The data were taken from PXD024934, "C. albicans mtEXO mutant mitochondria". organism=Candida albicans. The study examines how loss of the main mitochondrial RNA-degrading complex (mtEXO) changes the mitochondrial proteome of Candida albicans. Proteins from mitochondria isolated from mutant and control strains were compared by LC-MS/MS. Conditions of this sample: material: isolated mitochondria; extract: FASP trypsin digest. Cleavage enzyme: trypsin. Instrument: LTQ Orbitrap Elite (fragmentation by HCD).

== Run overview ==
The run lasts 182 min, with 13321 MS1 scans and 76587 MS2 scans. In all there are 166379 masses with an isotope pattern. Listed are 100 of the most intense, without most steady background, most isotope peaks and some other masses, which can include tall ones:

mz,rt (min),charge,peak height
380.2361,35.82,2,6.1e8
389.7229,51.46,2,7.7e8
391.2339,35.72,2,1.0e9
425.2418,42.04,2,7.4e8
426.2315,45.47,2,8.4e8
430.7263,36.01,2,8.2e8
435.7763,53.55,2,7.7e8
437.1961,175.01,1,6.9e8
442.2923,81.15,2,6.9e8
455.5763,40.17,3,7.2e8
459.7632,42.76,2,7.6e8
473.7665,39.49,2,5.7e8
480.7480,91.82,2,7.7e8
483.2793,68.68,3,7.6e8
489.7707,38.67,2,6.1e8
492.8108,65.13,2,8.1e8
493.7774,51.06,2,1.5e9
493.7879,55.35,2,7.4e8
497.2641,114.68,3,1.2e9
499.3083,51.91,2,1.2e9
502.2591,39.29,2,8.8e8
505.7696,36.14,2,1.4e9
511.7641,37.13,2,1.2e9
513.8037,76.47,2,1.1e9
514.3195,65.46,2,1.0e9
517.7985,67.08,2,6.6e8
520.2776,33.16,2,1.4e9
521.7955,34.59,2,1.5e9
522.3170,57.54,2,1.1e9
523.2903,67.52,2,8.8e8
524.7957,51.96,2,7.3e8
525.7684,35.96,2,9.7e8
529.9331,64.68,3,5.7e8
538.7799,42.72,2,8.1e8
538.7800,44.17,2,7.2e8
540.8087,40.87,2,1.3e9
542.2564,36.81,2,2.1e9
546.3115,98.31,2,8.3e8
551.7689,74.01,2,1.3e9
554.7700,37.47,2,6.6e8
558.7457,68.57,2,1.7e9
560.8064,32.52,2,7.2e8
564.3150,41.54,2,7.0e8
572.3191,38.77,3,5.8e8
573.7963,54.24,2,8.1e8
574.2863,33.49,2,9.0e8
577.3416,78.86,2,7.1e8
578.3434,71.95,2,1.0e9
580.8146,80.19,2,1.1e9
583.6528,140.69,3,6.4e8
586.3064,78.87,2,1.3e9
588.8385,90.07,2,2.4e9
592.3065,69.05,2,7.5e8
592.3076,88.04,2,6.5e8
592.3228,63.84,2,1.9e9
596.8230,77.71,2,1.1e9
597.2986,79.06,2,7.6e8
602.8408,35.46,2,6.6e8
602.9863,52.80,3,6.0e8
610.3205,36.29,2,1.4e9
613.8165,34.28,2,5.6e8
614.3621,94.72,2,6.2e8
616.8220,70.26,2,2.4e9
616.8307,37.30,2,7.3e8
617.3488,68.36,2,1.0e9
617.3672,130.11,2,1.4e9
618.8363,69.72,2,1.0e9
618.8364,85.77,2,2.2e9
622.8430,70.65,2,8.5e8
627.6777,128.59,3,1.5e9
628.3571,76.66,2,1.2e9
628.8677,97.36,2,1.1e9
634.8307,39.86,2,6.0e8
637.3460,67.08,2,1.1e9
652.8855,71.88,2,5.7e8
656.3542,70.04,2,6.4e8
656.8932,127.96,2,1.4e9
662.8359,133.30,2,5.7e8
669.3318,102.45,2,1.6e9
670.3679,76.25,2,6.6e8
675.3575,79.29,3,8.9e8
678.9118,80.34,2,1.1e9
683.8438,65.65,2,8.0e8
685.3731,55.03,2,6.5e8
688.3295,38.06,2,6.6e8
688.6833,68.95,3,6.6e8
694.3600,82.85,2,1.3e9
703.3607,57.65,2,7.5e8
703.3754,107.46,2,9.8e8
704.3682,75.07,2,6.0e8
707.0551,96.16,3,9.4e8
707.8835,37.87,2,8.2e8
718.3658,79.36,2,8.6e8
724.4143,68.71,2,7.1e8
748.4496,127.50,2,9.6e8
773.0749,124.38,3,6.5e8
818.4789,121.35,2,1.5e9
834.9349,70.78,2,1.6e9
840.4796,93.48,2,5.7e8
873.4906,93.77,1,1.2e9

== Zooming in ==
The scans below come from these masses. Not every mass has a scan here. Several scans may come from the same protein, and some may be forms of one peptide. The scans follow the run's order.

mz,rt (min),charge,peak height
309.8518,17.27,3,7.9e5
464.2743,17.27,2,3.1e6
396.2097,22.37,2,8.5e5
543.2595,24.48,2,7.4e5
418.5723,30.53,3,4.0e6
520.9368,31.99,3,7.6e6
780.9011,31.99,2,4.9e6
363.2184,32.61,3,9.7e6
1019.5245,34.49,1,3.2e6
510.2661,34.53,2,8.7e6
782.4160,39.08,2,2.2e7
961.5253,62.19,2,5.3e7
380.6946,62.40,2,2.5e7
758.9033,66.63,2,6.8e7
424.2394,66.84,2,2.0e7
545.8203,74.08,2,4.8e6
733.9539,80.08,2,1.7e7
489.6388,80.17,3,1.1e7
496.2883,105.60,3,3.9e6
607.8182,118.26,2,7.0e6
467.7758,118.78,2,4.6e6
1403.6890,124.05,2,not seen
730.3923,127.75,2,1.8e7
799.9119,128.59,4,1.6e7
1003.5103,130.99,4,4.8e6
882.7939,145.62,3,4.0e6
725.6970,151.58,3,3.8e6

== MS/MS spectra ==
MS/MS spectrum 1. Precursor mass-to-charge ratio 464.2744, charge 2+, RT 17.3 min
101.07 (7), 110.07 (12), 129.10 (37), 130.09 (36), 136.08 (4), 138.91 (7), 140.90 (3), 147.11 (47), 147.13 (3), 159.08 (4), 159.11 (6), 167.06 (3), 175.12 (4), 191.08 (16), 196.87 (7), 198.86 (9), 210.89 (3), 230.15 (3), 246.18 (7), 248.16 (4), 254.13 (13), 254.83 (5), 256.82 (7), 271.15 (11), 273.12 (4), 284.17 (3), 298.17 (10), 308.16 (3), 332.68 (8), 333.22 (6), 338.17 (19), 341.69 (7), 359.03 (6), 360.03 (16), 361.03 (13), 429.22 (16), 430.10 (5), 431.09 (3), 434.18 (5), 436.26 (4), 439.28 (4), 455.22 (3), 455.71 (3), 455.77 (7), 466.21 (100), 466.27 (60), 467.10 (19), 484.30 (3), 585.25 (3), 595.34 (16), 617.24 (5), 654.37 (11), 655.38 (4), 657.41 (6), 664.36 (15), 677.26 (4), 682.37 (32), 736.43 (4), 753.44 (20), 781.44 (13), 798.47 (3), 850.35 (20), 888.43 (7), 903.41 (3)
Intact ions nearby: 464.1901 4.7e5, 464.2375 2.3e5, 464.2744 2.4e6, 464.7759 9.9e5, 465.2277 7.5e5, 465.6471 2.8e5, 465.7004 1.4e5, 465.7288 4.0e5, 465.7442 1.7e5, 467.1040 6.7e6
Best match: NRPVQSVK
Chance of being right: 0.95
Protein: Mitochondrial import inner membrane translocase subunit TIM21 (TIM21, Q59VW7)
Annotation: immonium Q 101.07, y1-H2O 129.10, y1-NH3 130.09, y1 147.11, y2 246.18, b2-NH3 254.13, b2 271.15, b5(2+) 298.17, b6-H2O(2+) 332.68, y3 333.22, b6(2+) 341.69, parent-NH3(2+) 455.77, b5 595.34, y6 657.41, b6-H2O 664.36, b6 682.37, a7 753.44, b7 781.44

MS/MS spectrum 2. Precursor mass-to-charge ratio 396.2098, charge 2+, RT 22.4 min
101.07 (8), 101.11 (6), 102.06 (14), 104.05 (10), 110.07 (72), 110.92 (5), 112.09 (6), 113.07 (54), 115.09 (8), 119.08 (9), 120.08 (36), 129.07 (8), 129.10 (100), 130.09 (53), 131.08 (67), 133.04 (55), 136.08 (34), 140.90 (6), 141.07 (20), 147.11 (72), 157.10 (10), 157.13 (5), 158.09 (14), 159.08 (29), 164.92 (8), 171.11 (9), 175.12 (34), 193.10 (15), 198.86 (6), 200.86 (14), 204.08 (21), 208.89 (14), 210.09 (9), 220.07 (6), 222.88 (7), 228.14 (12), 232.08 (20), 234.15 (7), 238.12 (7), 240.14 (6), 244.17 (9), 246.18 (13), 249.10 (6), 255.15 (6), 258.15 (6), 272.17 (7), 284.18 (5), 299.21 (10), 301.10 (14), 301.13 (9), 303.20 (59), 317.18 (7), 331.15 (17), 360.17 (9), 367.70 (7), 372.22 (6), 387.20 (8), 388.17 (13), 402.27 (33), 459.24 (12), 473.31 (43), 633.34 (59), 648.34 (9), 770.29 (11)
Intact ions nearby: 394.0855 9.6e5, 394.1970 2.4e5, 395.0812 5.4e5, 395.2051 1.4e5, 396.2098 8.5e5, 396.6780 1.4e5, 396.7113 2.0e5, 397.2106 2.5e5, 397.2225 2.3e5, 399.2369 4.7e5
Best match: GTC[Carbamidomethyl]AVGVK
Chance of being right: 0.99
Protein: Proteasome subunit alpha type (PRE6, A0A1D8PSS4)
Annotation: immonium K 101.11, y1-H2O 129.10, y1-NH3 130.09, a2 131.08, immonium C(cam) 133.04, b2-H2O 141.07, y1 147.11, b2 159.08, int(AVG) 228.14, y2 246.18, b3-H2O 301.10, y3 303.20, y6(2+) 317.18, int(C[Carbamidomethyl]AV) 331.15, y7(2+) 367.70, parent-H2O(2+) 387.20, int(C[Carbamidomethyl]AVG) 388.17, y4 402.27, y5 473.31, y6 633.34

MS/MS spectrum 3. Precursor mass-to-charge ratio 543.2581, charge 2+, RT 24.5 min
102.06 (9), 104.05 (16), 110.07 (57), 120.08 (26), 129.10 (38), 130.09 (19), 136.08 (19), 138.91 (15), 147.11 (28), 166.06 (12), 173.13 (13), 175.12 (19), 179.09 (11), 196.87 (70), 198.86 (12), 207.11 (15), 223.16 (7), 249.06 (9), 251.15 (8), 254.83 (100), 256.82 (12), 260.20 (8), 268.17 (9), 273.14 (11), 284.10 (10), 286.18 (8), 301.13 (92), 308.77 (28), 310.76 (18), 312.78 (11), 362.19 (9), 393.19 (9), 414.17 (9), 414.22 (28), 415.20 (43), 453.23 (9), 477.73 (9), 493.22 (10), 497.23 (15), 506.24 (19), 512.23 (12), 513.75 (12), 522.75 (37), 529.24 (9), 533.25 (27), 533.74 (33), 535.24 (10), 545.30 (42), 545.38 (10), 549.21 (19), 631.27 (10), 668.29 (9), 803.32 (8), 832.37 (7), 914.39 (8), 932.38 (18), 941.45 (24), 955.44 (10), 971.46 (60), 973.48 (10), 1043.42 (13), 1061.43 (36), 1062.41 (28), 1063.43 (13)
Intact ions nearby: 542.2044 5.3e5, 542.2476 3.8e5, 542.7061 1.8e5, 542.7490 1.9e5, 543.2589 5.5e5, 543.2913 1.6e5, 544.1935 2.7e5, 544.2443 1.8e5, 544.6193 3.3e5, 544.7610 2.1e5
Best match: unassigned

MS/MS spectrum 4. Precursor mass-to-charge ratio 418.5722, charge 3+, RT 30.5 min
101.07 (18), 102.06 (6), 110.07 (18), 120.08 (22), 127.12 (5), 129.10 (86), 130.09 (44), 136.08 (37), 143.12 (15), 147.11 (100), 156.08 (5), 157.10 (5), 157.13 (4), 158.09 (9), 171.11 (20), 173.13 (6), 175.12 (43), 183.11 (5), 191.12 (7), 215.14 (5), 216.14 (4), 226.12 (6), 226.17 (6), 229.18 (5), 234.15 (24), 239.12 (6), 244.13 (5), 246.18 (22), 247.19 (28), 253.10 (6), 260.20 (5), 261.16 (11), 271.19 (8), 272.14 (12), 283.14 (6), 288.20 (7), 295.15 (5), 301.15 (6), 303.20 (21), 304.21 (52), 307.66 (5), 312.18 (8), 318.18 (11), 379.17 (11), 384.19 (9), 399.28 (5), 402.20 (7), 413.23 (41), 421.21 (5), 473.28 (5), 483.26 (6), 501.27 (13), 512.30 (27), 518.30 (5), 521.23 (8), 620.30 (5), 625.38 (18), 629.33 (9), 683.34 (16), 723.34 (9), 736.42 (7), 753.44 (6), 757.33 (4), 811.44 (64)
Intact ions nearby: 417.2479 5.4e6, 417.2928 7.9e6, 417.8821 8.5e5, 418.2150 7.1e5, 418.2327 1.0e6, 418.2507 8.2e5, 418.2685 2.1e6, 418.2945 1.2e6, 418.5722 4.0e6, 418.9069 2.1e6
Best match: KGDTVQLVTHR
Chance of being right: 0.99
Protein: Protein DOM34 homolog (DOM34, A0A1D8PSD0)
Annotation: immonium Q 101.07, immonium H 110.07, y1-NH3 158.09, y1 175.12, b3-H2O 283.14, y2-NH3 295.15, b3 301.15, y2 312.18, b4-H2O 384.19, b4 402.20, y3 413.23, a5 473.28, b5-H2O 483.26, b5 501.27, y4 512.30, y5 625.38, b6 629.33, y6-NH3 736.42, y6 753.44

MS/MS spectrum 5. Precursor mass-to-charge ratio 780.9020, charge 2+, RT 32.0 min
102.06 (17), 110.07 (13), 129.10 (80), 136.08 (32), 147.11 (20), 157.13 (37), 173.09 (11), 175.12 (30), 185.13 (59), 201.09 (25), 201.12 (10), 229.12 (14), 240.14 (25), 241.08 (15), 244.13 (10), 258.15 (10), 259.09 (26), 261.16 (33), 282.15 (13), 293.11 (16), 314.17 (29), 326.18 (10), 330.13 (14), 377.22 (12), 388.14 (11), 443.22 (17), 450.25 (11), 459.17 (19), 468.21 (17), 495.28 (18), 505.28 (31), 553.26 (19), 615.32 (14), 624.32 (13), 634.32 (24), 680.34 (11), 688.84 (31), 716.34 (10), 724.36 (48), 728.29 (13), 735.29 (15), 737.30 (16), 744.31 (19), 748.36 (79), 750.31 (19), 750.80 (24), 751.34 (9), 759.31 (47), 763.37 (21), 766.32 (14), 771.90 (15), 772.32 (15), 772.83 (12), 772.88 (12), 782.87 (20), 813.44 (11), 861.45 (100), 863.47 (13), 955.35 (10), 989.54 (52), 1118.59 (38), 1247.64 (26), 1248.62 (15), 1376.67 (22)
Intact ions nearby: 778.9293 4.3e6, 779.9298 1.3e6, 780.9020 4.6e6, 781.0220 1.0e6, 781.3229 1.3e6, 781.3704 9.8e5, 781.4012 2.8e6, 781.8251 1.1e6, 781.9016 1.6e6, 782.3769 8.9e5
Best match: IAEEEKLNEQTTR
Chance of being right: 0.99
Protein: Protein kinase (CMK1, Q5ANJ0)
Annotation: immonium E 102.06, a2 157.13, int(AE-CO) 173.09, y1 175.12, b2 185.13, int(AE) 201.09, int(EK-H2O) 240.14, int(EE-H2O) 241.08, int(EK) 258.15, int(EE) 259.09, b3 314.17, int(AEE) 330.13, y3 377.22, int(EEE) 388.14, b4 443.22, int(AEEE) 459.17, y8(2+) 495.28, y4 505.28, y10-H2O(2+) 615.32, y10(2+) 624.32, y5 634.32, y11(2+) 688.84, y12(2+) 724.36, y6 748.36, parent-H2O(2+) 771.90, b7 813.44, y7 861.45, y8 989.54, y9 1118.59, y10 1247.64, y11 1376.67

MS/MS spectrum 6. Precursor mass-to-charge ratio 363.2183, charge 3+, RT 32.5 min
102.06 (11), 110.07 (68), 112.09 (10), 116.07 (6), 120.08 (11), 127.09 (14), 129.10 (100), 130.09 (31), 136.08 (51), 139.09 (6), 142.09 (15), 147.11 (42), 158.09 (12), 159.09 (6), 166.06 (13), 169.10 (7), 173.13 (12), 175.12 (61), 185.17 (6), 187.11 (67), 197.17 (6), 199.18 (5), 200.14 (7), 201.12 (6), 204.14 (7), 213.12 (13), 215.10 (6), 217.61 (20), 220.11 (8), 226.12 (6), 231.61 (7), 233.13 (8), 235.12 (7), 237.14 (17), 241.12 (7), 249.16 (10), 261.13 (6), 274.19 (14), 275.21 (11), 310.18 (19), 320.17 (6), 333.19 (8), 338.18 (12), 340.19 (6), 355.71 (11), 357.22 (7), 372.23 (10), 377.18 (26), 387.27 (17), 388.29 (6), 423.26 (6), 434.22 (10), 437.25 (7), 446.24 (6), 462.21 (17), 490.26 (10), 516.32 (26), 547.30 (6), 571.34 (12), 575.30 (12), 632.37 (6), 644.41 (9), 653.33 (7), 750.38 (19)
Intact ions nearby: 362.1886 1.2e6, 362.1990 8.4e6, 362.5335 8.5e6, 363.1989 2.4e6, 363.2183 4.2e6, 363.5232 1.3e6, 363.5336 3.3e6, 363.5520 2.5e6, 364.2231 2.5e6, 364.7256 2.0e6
Best match: KLDVDEIKK
Chance of being right: 0.90
Protein: Proteasome subunit alpha type (PRE6, A0A1D8PSS4)
Annotation: immonium E 102.06, y1-H2O 129.10, y1-NH3 130.09, y1 147.11, y2 275.21, b3-NH3 340.19, b3 357.22, y3 388.29, y5 632.37
Likely interfering peptide: TVHPYLSDR, 3+, precursor 363.19. Ions: y1 175.12, b2 201.12, b3 338.18, y3 377.18, y4 490.26, y5 653.33, y6 750.38

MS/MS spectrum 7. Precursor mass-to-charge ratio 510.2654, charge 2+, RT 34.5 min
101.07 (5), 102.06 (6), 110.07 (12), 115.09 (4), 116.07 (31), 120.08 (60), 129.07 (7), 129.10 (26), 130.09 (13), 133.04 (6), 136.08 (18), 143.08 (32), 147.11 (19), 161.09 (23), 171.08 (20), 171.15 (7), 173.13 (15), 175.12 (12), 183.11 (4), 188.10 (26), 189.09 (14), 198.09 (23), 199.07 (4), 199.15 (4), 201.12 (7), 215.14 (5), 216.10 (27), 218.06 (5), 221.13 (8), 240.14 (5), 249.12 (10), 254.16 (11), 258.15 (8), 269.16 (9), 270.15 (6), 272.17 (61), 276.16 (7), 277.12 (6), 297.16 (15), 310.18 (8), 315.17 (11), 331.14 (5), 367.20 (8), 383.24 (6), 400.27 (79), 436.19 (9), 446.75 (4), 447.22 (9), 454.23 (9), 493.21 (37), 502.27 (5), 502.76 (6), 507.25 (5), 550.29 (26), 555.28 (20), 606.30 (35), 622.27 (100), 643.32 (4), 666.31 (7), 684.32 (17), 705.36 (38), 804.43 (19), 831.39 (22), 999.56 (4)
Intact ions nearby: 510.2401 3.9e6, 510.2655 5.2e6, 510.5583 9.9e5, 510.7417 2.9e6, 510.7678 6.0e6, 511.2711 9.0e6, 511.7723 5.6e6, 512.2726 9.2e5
Best match: NTVVLGC[Carbamidomethyl]EK
Chance of being right: 0.99
Protein: Proteasome subunit alpha type (PRE6, A0A1D8PSS4)
Annotation: immonium E 102.06, y1-H2O 129.10, y1-NH3 130.09, immonium C(cam) 133.04, y1 147.11, a2 188.10, b2-H2O 198.09, b2-NH3 199.07, b2 216.10, y2-H2O 258.15, y2 276.16, b3-H2O 297.16, b3 315.17, int(LGC[Carbamidomethyl]) 331.14, y3 436.19, y4 493.21, y5 606.30, y6 705.36, y7 804.43
Likely interfering peptide: STFETSGYK, 2+, precursor 510.24. Ions: b2 189.09, y2 310.18, y3 367.20, y4 454.23, y5 555.28, y6 684.32, y7 831.39

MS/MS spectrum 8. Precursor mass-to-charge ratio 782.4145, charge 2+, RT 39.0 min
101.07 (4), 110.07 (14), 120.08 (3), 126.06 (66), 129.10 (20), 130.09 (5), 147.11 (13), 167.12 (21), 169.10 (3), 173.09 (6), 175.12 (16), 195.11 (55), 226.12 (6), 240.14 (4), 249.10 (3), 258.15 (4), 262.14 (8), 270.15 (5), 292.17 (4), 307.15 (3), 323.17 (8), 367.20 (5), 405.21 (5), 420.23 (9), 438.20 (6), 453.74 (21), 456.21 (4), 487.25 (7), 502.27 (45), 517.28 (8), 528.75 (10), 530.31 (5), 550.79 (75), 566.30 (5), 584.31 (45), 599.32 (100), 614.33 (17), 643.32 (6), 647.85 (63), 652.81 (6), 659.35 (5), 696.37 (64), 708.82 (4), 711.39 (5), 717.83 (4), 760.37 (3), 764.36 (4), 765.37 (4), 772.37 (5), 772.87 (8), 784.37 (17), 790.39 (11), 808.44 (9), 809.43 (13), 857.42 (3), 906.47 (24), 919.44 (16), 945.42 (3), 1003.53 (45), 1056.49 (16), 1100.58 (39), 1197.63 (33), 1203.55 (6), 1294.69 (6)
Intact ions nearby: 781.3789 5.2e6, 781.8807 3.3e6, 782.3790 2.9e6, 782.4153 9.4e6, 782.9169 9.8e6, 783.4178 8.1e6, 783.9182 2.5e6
Best match: TAPPPPPPPQPPQDK
Chance of being right: 0.99
Protein: Mitochondrial import inner membrane translocase subunit TIM21 (TIM21, Q59VW7)
Annotation: immonium Q 101.07, y1-H2O 129.10, y1-NH3 130.09, y1 147.11, int(PP-CO) 167.12, int(AP) 169.10, b2 173.09, int(PP) 195.11, int(PQ) 226.12, y2 262.14, b3 270.15, int(PPP) 292.17, int(PPQ) 323.17, b4 367.20, y7(2+) 405.21, int(PPPQ) 420.23, int(PPQD) 438.20, y8(2+) 453.74, y4 487.25, y9(2+) 502.27, int(PPPPQ) 517.28, y10(2+) 550.79, y5-H2O 566.30, y5 584.31, y11(2+) 599.32, int(PPPPPQ) 614.33, y12(2+) 647.85, y13(2+) 696.37, y7 809.43, y8 906.47, y9 1003.53, y10 1100.58, y11 1197.63, y12 1294.69

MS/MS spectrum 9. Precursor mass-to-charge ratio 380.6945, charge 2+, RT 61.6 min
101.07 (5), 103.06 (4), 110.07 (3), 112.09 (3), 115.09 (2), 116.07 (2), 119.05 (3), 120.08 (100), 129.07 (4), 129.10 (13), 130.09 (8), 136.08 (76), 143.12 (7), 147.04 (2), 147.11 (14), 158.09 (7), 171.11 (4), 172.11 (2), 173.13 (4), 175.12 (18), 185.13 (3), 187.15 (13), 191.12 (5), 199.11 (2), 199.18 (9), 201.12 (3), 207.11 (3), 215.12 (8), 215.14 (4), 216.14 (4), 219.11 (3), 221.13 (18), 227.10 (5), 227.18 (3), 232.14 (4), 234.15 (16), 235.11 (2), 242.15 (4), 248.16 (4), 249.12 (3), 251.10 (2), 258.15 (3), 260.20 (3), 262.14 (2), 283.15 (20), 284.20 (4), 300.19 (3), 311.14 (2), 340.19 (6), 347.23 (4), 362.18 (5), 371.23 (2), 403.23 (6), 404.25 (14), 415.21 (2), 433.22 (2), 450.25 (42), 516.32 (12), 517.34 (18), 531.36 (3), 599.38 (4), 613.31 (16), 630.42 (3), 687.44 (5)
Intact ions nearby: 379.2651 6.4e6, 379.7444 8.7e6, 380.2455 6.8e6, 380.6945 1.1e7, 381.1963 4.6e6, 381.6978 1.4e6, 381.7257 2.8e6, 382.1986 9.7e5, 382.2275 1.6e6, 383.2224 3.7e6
Best match: unidentified

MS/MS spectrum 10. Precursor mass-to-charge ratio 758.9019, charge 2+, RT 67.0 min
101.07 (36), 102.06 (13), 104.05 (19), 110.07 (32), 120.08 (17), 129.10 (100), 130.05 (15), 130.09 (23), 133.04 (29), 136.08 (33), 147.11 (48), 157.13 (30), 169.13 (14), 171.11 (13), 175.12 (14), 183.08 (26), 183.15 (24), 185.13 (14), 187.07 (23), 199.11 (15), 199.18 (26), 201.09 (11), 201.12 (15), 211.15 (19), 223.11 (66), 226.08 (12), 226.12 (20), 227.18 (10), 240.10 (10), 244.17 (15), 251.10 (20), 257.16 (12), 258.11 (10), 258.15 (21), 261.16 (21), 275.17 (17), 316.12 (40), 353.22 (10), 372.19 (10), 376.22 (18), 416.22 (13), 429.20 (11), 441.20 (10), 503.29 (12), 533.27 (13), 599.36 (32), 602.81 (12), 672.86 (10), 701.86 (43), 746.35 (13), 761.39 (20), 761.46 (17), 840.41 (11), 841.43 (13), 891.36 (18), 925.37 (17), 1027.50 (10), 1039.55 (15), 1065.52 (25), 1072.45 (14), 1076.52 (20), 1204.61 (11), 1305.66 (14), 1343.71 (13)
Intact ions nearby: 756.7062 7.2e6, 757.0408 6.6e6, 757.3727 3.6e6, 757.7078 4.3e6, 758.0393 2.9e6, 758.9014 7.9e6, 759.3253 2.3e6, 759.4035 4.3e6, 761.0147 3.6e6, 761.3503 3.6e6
Best match: LPTKDDIDELTQK at M+1
Chance of being right: 0.90
Protein: MICOS complex subunit MIC60 (MIC60, Q5A044)
Annotation: immonium Q 101.07, immonium E 102.06, y1-H2O 129.10, y1-NH3 130.09, y1 147.11, a2 183.15, b2 211.15, y2-H2O 257.16, y2-NH3 258.15, y2 275.17, y3 376.22, y10(2+) 602.81, y12(2+) 701.86, b9 1027.50, y9 1076.52, y10 1204.61, y11 1305.66

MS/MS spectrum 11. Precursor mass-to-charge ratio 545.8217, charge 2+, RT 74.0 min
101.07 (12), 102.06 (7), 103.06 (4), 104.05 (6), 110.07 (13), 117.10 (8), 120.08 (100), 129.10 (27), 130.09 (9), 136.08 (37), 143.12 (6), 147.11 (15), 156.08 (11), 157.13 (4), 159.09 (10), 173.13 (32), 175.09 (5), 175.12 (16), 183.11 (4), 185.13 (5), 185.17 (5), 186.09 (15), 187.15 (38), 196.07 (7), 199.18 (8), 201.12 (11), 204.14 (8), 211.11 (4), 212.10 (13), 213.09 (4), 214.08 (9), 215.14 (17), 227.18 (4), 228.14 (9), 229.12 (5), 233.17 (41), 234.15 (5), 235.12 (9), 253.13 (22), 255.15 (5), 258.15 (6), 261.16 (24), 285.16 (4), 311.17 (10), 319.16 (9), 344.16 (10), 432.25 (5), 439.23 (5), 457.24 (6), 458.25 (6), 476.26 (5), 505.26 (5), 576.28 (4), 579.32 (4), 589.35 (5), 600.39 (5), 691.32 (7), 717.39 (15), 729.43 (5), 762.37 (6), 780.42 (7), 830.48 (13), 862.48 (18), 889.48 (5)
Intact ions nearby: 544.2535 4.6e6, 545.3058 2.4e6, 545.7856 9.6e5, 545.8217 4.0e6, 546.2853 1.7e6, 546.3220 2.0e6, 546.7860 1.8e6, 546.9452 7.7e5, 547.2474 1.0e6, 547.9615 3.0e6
Best match: FLIGTNAINK
Chance of being right: 0.90
Protein: Ume1p (UME1, A0A1D8PRH3)
Annotation: immonium F 120.08, y1-H2O 129.10, y1-NH3 130.09, y1 147.11, a2 233.17, b2 261.16, int(GTNA) 344.16, b7 717.39, b8 830.48

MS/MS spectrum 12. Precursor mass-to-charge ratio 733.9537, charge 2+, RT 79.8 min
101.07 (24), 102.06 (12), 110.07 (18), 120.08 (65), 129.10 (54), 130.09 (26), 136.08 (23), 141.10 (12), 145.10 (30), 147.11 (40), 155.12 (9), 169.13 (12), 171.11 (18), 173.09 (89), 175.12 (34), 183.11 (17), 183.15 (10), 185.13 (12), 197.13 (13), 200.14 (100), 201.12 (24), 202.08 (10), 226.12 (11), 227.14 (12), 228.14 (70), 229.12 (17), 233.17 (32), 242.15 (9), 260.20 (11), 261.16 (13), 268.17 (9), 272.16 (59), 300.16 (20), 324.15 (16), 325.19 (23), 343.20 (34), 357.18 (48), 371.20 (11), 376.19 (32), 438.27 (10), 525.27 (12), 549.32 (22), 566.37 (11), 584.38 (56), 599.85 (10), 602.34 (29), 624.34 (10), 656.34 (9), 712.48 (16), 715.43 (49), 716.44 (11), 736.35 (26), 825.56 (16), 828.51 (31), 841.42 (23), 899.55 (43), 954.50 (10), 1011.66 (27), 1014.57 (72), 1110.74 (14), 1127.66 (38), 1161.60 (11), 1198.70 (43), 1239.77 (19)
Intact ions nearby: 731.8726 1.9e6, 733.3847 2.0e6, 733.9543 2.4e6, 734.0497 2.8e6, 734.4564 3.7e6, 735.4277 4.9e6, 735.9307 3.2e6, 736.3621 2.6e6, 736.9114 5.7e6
Best match: NIEVSVLKPGAVIK
Chance of being right: 0.99
Protein: Proteasome subunit alpha type (PRE6, A0A1D8PSS4)
Annotation: immonium E 102.06, y1-H2O 129.10, y1-NH3 130.09, y1 147.11, a2 200.14, int(PGA) 226.12, b2 228.14, y2 260.20, int(PGAV) 325.19, b3 357.18, int(PGAVI) 438.27, b5-H2O 525.27, y6 584.38, b6-H2O 624.34, y7 712.48, y8 825.56, y10 1011.66, y12 1239.77

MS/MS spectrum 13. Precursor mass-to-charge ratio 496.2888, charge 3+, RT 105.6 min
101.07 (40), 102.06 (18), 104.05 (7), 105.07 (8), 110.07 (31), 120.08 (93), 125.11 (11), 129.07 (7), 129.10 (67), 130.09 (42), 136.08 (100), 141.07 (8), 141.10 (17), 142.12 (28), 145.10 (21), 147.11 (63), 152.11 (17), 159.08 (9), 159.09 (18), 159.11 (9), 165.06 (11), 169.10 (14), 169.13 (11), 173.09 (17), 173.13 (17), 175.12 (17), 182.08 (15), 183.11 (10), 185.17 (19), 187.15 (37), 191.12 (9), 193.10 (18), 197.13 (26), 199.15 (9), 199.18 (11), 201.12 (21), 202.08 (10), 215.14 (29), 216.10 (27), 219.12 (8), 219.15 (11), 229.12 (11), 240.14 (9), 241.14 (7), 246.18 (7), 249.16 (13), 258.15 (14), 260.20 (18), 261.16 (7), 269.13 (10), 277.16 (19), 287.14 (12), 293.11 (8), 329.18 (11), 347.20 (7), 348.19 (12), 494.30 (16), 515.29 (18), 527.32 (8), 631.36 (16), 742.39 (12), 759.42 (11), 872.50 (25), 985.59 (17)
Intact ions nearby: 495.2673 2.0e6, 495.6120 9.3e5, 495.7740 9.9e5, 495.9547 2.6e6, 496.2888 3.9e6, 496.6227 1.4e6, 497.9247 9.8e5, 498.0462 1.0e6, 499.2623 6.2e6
Best match: LTASQLLQHSFLK at M+1
Chance of being right: 0.99
Protein: Protein kinase (CMK1, Q5ANJ0)
Annotation: immonium Q 101.07, immonium H 110.07, immonium F 120.08, y1-H2O 129.10, y1-NH3 130.09, y1 147.11, a2 187.15, b2-H2O 197.13, b2 215.14, y2 260.20, int(ASQ-H2O) 269.13, int(ASQ) 287.14, int(SQL) 329.18, int(SFL) 348.19, y4 494.30, y5 631.36, y6-NH3 742.39, y6 759.42, y7 872.50, y8 985.59

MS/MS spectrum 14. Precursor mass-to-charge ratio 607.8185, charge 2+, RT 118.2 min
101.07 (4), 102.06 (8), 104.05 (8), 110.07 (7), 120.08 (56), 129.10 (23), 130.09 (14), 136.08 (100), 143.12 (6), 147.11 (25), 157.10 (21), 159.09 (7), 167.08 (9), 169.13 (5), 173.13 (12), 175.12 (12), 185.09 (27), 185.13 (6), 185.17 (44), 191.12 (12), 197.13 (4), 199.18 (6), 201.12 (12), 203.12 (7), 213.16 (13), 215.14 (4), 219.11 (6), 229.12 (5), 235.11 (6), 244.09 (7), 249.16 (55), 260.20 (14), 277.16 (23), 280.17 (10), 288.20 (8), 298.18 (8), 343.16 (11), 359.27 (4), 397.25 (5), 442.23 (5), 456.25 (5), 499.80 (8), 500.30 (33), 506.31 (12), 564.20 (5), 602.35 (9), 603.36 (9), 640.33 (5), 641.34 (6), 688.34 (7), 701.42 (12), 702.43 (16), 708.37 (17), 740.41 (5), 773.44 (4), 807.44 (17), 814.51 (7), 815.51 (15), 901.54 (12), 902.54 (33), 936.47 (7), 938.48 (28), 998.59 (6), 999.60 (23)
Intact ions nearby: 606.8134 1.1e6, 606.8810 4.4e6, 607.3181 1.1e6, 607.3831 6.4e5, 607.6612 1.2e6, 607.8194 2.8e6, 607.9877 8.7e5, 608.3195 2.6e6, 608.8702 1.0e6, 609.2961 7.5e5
Best match: YLMVSDALFR
Chance of being right: 0.99
Protein: Protein DOM34 homolog (DOM34, A0A1D8PSD0)
Annotation: immonium M 104.05, immonium F 120.08, immonium Y 136.08, y1 175.12, a2 249.16, b2 277.16, y4 506.31, y6 708.37, y7 807.44, y8 938.48

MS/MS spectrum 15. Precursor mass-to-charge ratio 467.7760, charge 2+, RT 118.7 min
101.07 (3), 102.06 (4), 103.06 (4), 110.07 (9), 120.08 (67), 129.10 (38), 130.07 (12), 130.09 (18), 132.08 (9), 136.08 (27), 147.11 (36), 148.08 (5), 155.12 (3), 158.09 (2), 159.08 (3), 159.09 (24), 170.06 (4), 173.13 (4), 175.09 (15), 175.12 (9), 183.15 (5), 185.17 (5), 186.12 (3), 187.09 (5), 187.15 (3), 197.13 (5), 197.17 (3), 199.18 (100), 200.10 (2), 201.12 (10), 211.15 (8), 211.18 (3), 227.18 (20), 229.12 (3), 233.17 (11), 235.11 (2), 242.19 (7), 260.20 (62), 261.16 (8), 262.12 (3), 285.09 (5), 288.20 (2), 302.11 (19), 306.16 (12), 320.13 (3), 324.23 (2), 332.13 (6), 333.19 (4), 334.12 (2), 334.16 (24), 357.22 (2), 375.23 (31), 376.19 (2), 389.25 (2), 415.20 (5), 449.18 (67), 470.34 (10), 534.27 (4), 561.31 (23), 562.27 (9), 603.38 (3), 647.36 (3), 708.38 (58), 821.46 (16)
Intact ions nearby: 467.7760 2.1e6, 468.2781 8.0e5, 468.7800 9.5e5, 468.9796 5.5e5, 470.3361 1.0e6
Best match: IIFWDLK
Chance of being right: 0.99
Protein: Ume1p (UME1, A0A1D8PRH3)
Annotation: immonium F 120.08, y1-H2O 129.10, y1-NH3 130.09, y1 147.11, immonium W 159.09, a2 199.18, int(DL-CO) 201.12, b2 227.18, int(DL) 229.12, int(IF-CO) 233.17, y2-H2O 242.19, y2 260.20, int(IF) 261.16, int(WD) 302.11, int(FW-CO) 306.16, int(FW) 334.16, y3-H2O 357.22, y3 375.23, int(WDL) 415.20, int(FWD) 449.18, y4 561.31, int(IFWD) 562.27, y5 708.38, y6 821.46

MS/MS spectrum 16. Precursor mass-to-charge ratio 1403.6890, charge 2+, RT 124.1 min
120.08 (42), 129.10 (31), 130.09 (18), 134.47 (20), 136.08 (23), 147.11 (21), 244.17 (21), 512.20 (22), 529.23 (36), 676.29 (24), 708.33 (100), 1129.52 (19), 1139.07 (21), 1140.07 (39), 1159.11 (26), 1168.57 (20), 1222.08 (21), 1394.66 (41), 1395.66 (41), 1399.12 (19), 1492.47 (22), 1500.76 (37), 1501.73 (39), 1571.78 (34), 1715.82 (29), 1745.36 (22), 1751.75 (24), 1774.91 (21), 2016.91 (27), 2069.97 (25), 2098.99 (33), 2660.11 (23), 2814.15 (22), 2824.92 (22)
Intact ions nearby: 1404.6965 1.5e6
Best match: no confident match

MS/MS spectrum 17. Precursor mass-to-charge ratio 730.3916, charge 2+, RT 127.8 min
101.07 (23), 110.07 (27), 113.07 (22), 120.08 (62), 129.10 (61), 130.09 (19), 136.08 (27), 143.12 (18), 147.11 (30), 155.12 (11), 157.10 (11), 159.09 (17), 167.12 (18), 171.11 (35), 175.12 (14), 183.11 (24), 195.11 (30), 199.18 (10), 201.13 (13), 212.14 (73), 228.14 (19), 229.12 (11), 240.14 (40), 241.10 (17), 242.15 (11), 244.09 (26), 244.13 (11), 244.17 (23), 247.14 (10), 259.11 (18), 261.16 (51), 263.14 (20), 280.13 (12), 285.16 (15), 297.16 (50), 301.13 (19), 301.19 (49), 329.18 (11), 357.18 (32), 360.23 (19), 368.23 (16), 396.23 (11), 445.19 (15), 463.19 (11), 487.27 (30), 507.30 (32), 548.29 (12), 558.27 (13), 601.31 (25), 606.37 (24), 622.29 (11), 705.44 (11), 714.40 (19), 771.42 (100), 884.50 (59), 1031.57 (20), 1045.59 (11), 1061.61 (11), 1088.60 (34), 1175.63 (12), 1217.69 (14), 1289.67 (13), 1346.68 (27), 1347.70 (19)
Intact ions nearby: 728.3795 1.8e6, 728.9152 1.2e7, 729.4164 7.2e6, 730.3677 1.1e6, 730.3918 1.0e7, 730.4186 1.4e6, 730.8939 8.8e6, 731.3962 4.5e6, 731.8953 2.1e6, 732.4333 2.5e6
Best match: IGGGSGFLGLNWGPK
Chance of being right: 0.99
Protein: Mitochondrial import inner membrane translocase subunit TIM21 (TIM21, Q59VW7)
Annotation: immonium F 120.08, y1-H2O 129.10, y1-NH3 130.09, a2 143.12, y1 147.11, immonium W 159.09, b2 171.11, b3 228.14, y2 244.17, int(GGGS) 259.11, b4 285.16, int(NW) 301.13, y3 301.19, y4 487.27, b7-H2O 558.27, y5 601.31, y6 714.40, y7 771.42, y8 884.50, y9 1031.57, y10 1088.60, y11 1175.63, y13 1289.67, y14 1346.68

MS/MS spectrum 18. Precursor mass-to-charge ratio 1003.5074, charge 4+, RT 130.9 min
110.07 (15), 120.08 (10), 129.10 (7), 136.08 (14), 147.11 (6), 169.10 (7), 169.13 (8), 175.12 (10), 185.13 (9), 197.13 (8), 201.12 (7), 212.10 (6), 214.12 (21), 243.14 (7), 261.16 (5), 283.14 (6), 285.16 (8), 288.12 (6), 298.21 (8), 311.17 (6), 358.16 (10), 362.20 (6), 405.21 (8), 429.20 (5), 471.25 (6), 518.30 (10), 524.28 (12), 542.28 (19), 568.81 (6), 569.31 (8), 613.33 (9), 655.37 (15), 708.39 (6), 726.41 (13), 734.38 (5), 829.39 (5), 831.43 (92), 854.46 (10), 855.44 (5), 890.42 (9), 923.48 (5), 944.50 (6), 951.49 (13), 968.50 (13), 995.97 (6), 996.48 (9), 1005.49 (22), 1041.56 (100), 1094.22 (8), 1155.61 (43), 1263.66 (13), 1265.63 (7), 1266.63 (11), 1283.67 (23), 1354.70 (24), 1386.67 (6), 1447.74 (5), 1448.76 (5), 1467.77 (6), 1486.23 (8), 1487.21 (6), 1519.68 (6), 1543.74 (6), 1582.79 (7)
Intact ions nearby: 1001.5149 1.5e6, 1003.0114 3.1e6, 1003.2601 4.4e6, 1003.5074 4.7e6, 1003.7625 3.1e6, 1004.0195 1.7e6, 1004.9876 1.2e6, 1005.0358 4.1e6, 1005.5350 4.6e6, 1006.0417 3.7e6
Best match: VNATDIN[Deamidated]PVITVENSHIQNC[Carbamidomethyl]IQFHPDIQTLYATGGK at M+2
Chance of being right: 0.15
Alternatives: VNATDINPVITVEN[Deamidated]SHIQNC[Carbamidomethyl]IQFHPDIQTLYATGGK at M+2 0.15; VNATDINPVITVENSHIQN[Deamidated]C[Carbamidomethyl]IQFHPDIQTLYATGGK at M+2 0.10; VNATDINPVITVENSHIQNC[Carbamidomethyl]IQFHPDIQTLYATGGK at M+3 0.10
Protein: Ume1p (UME1, A0A1D8PRH3), if the peptide is right
Annotation for the leading candidate: immonium H 110.07, immonium F 120.08, y1-H2O 129.10, immonium Y 136.08, y1 147.11, b2 214.12, y3 261.16, b3 285.16, y4 362.20, y29(3+) 1094.22, y12 1263.66, y26(2+) 1486.23

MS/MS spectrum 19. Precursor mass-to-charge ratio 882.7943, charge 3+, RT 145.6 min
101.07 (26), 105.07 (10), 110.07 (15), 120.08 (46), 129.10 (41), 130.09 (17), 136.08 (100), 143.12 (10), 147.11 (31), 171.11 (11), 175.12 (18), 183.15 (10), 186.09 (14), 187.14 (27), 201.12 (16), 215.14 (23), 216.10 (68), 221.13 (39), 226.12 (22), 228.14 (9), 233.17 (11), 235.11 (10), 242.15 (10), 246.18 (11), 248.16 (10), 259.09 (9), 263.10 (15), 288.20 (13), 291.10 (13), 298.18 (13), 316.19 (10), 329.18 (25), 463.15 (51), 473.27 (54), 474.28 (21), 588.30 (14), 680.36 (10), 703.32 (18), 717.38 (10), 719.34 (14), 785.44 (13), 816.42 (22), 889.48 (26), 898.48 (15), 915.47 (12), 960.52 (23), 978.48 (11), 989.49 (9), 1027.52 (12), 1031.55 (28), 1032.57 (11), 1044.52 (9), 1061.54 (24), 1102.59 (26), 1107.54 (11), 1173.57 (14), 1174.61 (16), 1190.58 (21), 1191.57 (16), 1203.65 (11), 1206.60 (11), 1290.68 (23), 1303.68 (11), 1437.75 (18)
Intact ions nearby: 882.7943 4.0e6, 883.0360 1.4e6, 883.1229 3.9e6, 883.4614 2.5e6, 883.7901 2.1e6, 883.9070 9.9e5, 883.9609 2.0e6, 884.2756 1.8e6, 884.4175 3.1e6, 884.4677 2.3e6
Best match: FLIAHASTGYLQGLEEVLDDPQTK at M+1
Chance of being right: 0.98
Protein: Protein DOM34 homolog (DOM34, A0A1D8PSD0)
Annotation: immonium Q 101.07, immonium H 110.07, immonium F 120.08, y1-H2O 129.10, y1-NH3 130.09, immonium Y 136.08, y1 147.11, y4-H2O(2+) 228.14, a2 233.17, y2 248.16, y4 473.27, y5 588.30, b13(2+) 680.36, y6 703.32, y7 816.42, b9 898.48, y8 915.47, y9-NH3 1027.52, y9 1044.52, b10 1061.54, y10 1173.57, b11 1174.61, b22-H2O(2+) 1190.58

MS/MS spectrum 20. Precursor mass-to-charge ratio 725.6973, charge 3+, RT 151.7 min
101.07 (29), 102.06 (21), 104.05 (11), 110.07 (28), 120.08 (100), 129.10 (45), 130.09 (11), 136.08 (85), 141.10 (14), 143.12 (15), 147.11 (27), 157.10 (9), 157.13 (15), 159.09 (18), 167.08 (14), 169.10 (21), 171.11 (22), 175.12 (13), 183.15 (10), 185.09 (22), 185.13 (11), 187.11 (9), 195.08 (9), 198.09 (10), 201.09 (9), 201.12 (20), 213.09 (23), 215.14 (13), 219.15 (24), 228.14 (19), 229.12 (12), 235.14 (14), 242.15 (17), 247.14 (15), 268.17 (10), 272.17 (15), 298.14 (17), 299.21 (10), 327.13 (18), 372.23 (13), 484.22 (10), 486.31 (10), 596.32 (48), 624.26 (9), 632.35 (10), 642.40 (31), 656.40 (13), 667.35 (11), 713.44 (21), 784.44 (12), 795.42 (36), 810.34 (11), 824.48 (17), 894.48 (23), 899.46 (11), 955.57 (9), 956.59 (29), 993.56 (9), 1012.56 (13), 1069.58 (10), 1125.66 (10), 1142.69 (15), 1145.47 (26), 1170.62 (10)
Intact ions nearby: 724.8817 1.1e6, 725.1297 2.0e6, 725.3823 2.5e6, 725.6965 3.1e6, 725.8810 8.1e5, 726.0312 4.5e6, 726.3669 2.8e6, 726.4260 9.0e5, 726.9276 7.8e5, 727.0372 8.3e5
Best match: no reliable match

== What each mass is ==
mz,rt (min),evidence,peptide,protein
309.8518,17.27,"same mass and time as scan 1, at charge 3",NRPVQSVK,TIM21
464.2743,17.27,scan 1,NRPVQSVK,TIM21
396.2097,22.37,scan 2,GTC[Carbamidomethyl]AVGVK,PRE6
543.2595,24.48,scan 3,unassigned,-
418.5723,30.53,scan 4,KGDTVQLVTHR,DOM34
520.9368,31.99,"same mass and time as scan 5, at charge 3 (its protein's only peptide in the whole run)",IAEEEKLNEQTTR,CMK1 (rests on one peptide)
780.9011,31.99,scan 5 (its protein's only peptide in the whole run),IAEEEKLNEQTTR,CMK1 (rests on one peptide)
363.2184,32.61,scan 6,KLDVDEIKK,PRE6
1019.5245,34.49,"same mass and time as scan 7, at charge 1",NTVVLGC[Carbamidomethyl]EK,PRE6
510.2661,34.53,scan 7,NTVVLGC[Carbamidomethyl]EK,PRE6
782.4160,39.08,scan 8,TAPPPPPPPQPPQDK,TIM21
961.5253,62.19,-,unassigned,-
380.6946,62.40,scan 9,unassigned,-
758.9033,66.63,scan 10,LPTKDDIDELTQK at M+1,MIC60
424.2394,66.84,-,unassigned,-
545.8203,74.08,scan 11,FLIGTNAINK,UME1
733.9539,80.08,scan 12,NIEVSVLKPGAVIK,PRE6
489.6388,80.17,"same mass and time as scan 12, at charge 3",NIEVSVLKPGAVIK,PRE6
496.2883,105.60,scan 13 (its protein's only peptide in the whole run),LTASQLLQHSFLK at M+1,CMK1 (rests on one peptide)
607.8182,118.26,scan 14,YLMVSDALFR,DOM34
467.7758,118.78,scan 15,IIFWDLK,UME1
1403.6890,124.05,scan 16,unassigned,-
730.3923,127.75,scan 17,IGGGSGFLGLNWGPK,TIM21
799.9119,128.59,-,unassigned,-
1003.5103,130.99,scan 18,VNATDIN[Deamidated]PVITVENSHIQNC[Carbamidomethyl]IQFHPDIQTLYATGGK at M+2 (only a guess),"UME1, if the peptide is right"
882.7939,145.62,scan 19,FLIAHASTGYLQGLEEVLDDPQTK at M+1,DOM34
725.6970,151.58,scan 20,unassigned,-

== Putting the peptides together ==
- Scans 1, 8 and 17: 3 peptides of Mitochondrial import inner membrane translocase subunit TIM21 (TIM21, Q59VW7). These scans cover residues 73-87, 178-185 and 252-266 of its 268 residues.
- Scans 2, 6, 7 and 12: 4 peptides of Proteasome subunit alpha type (PRE6, A0A1D8PSS4). These scans cover residues 30-37, 40-48 and 206-228 of its 250 residues.
- Scans 4, 14 and 19: 3 peptides of Protein DOM34 homolog (DOM34, A0A1D8PSD0). These scans cover residues 35-45, 253-276 and 323-332 of its 393 residues.
- Scans 5 and 13: 2 peptides of Protein kinase (CMK1, Q5ANJ0). These scans cover residues 116-128 and 275-287 of its 415 residues.
- Scans 11 and 15: 2 peptides of Ume1p (UME1, A0A1D8PRH3). These scans cover residues 119-128 and 369-375 of its 485 residues. Scan 18 may belong here too.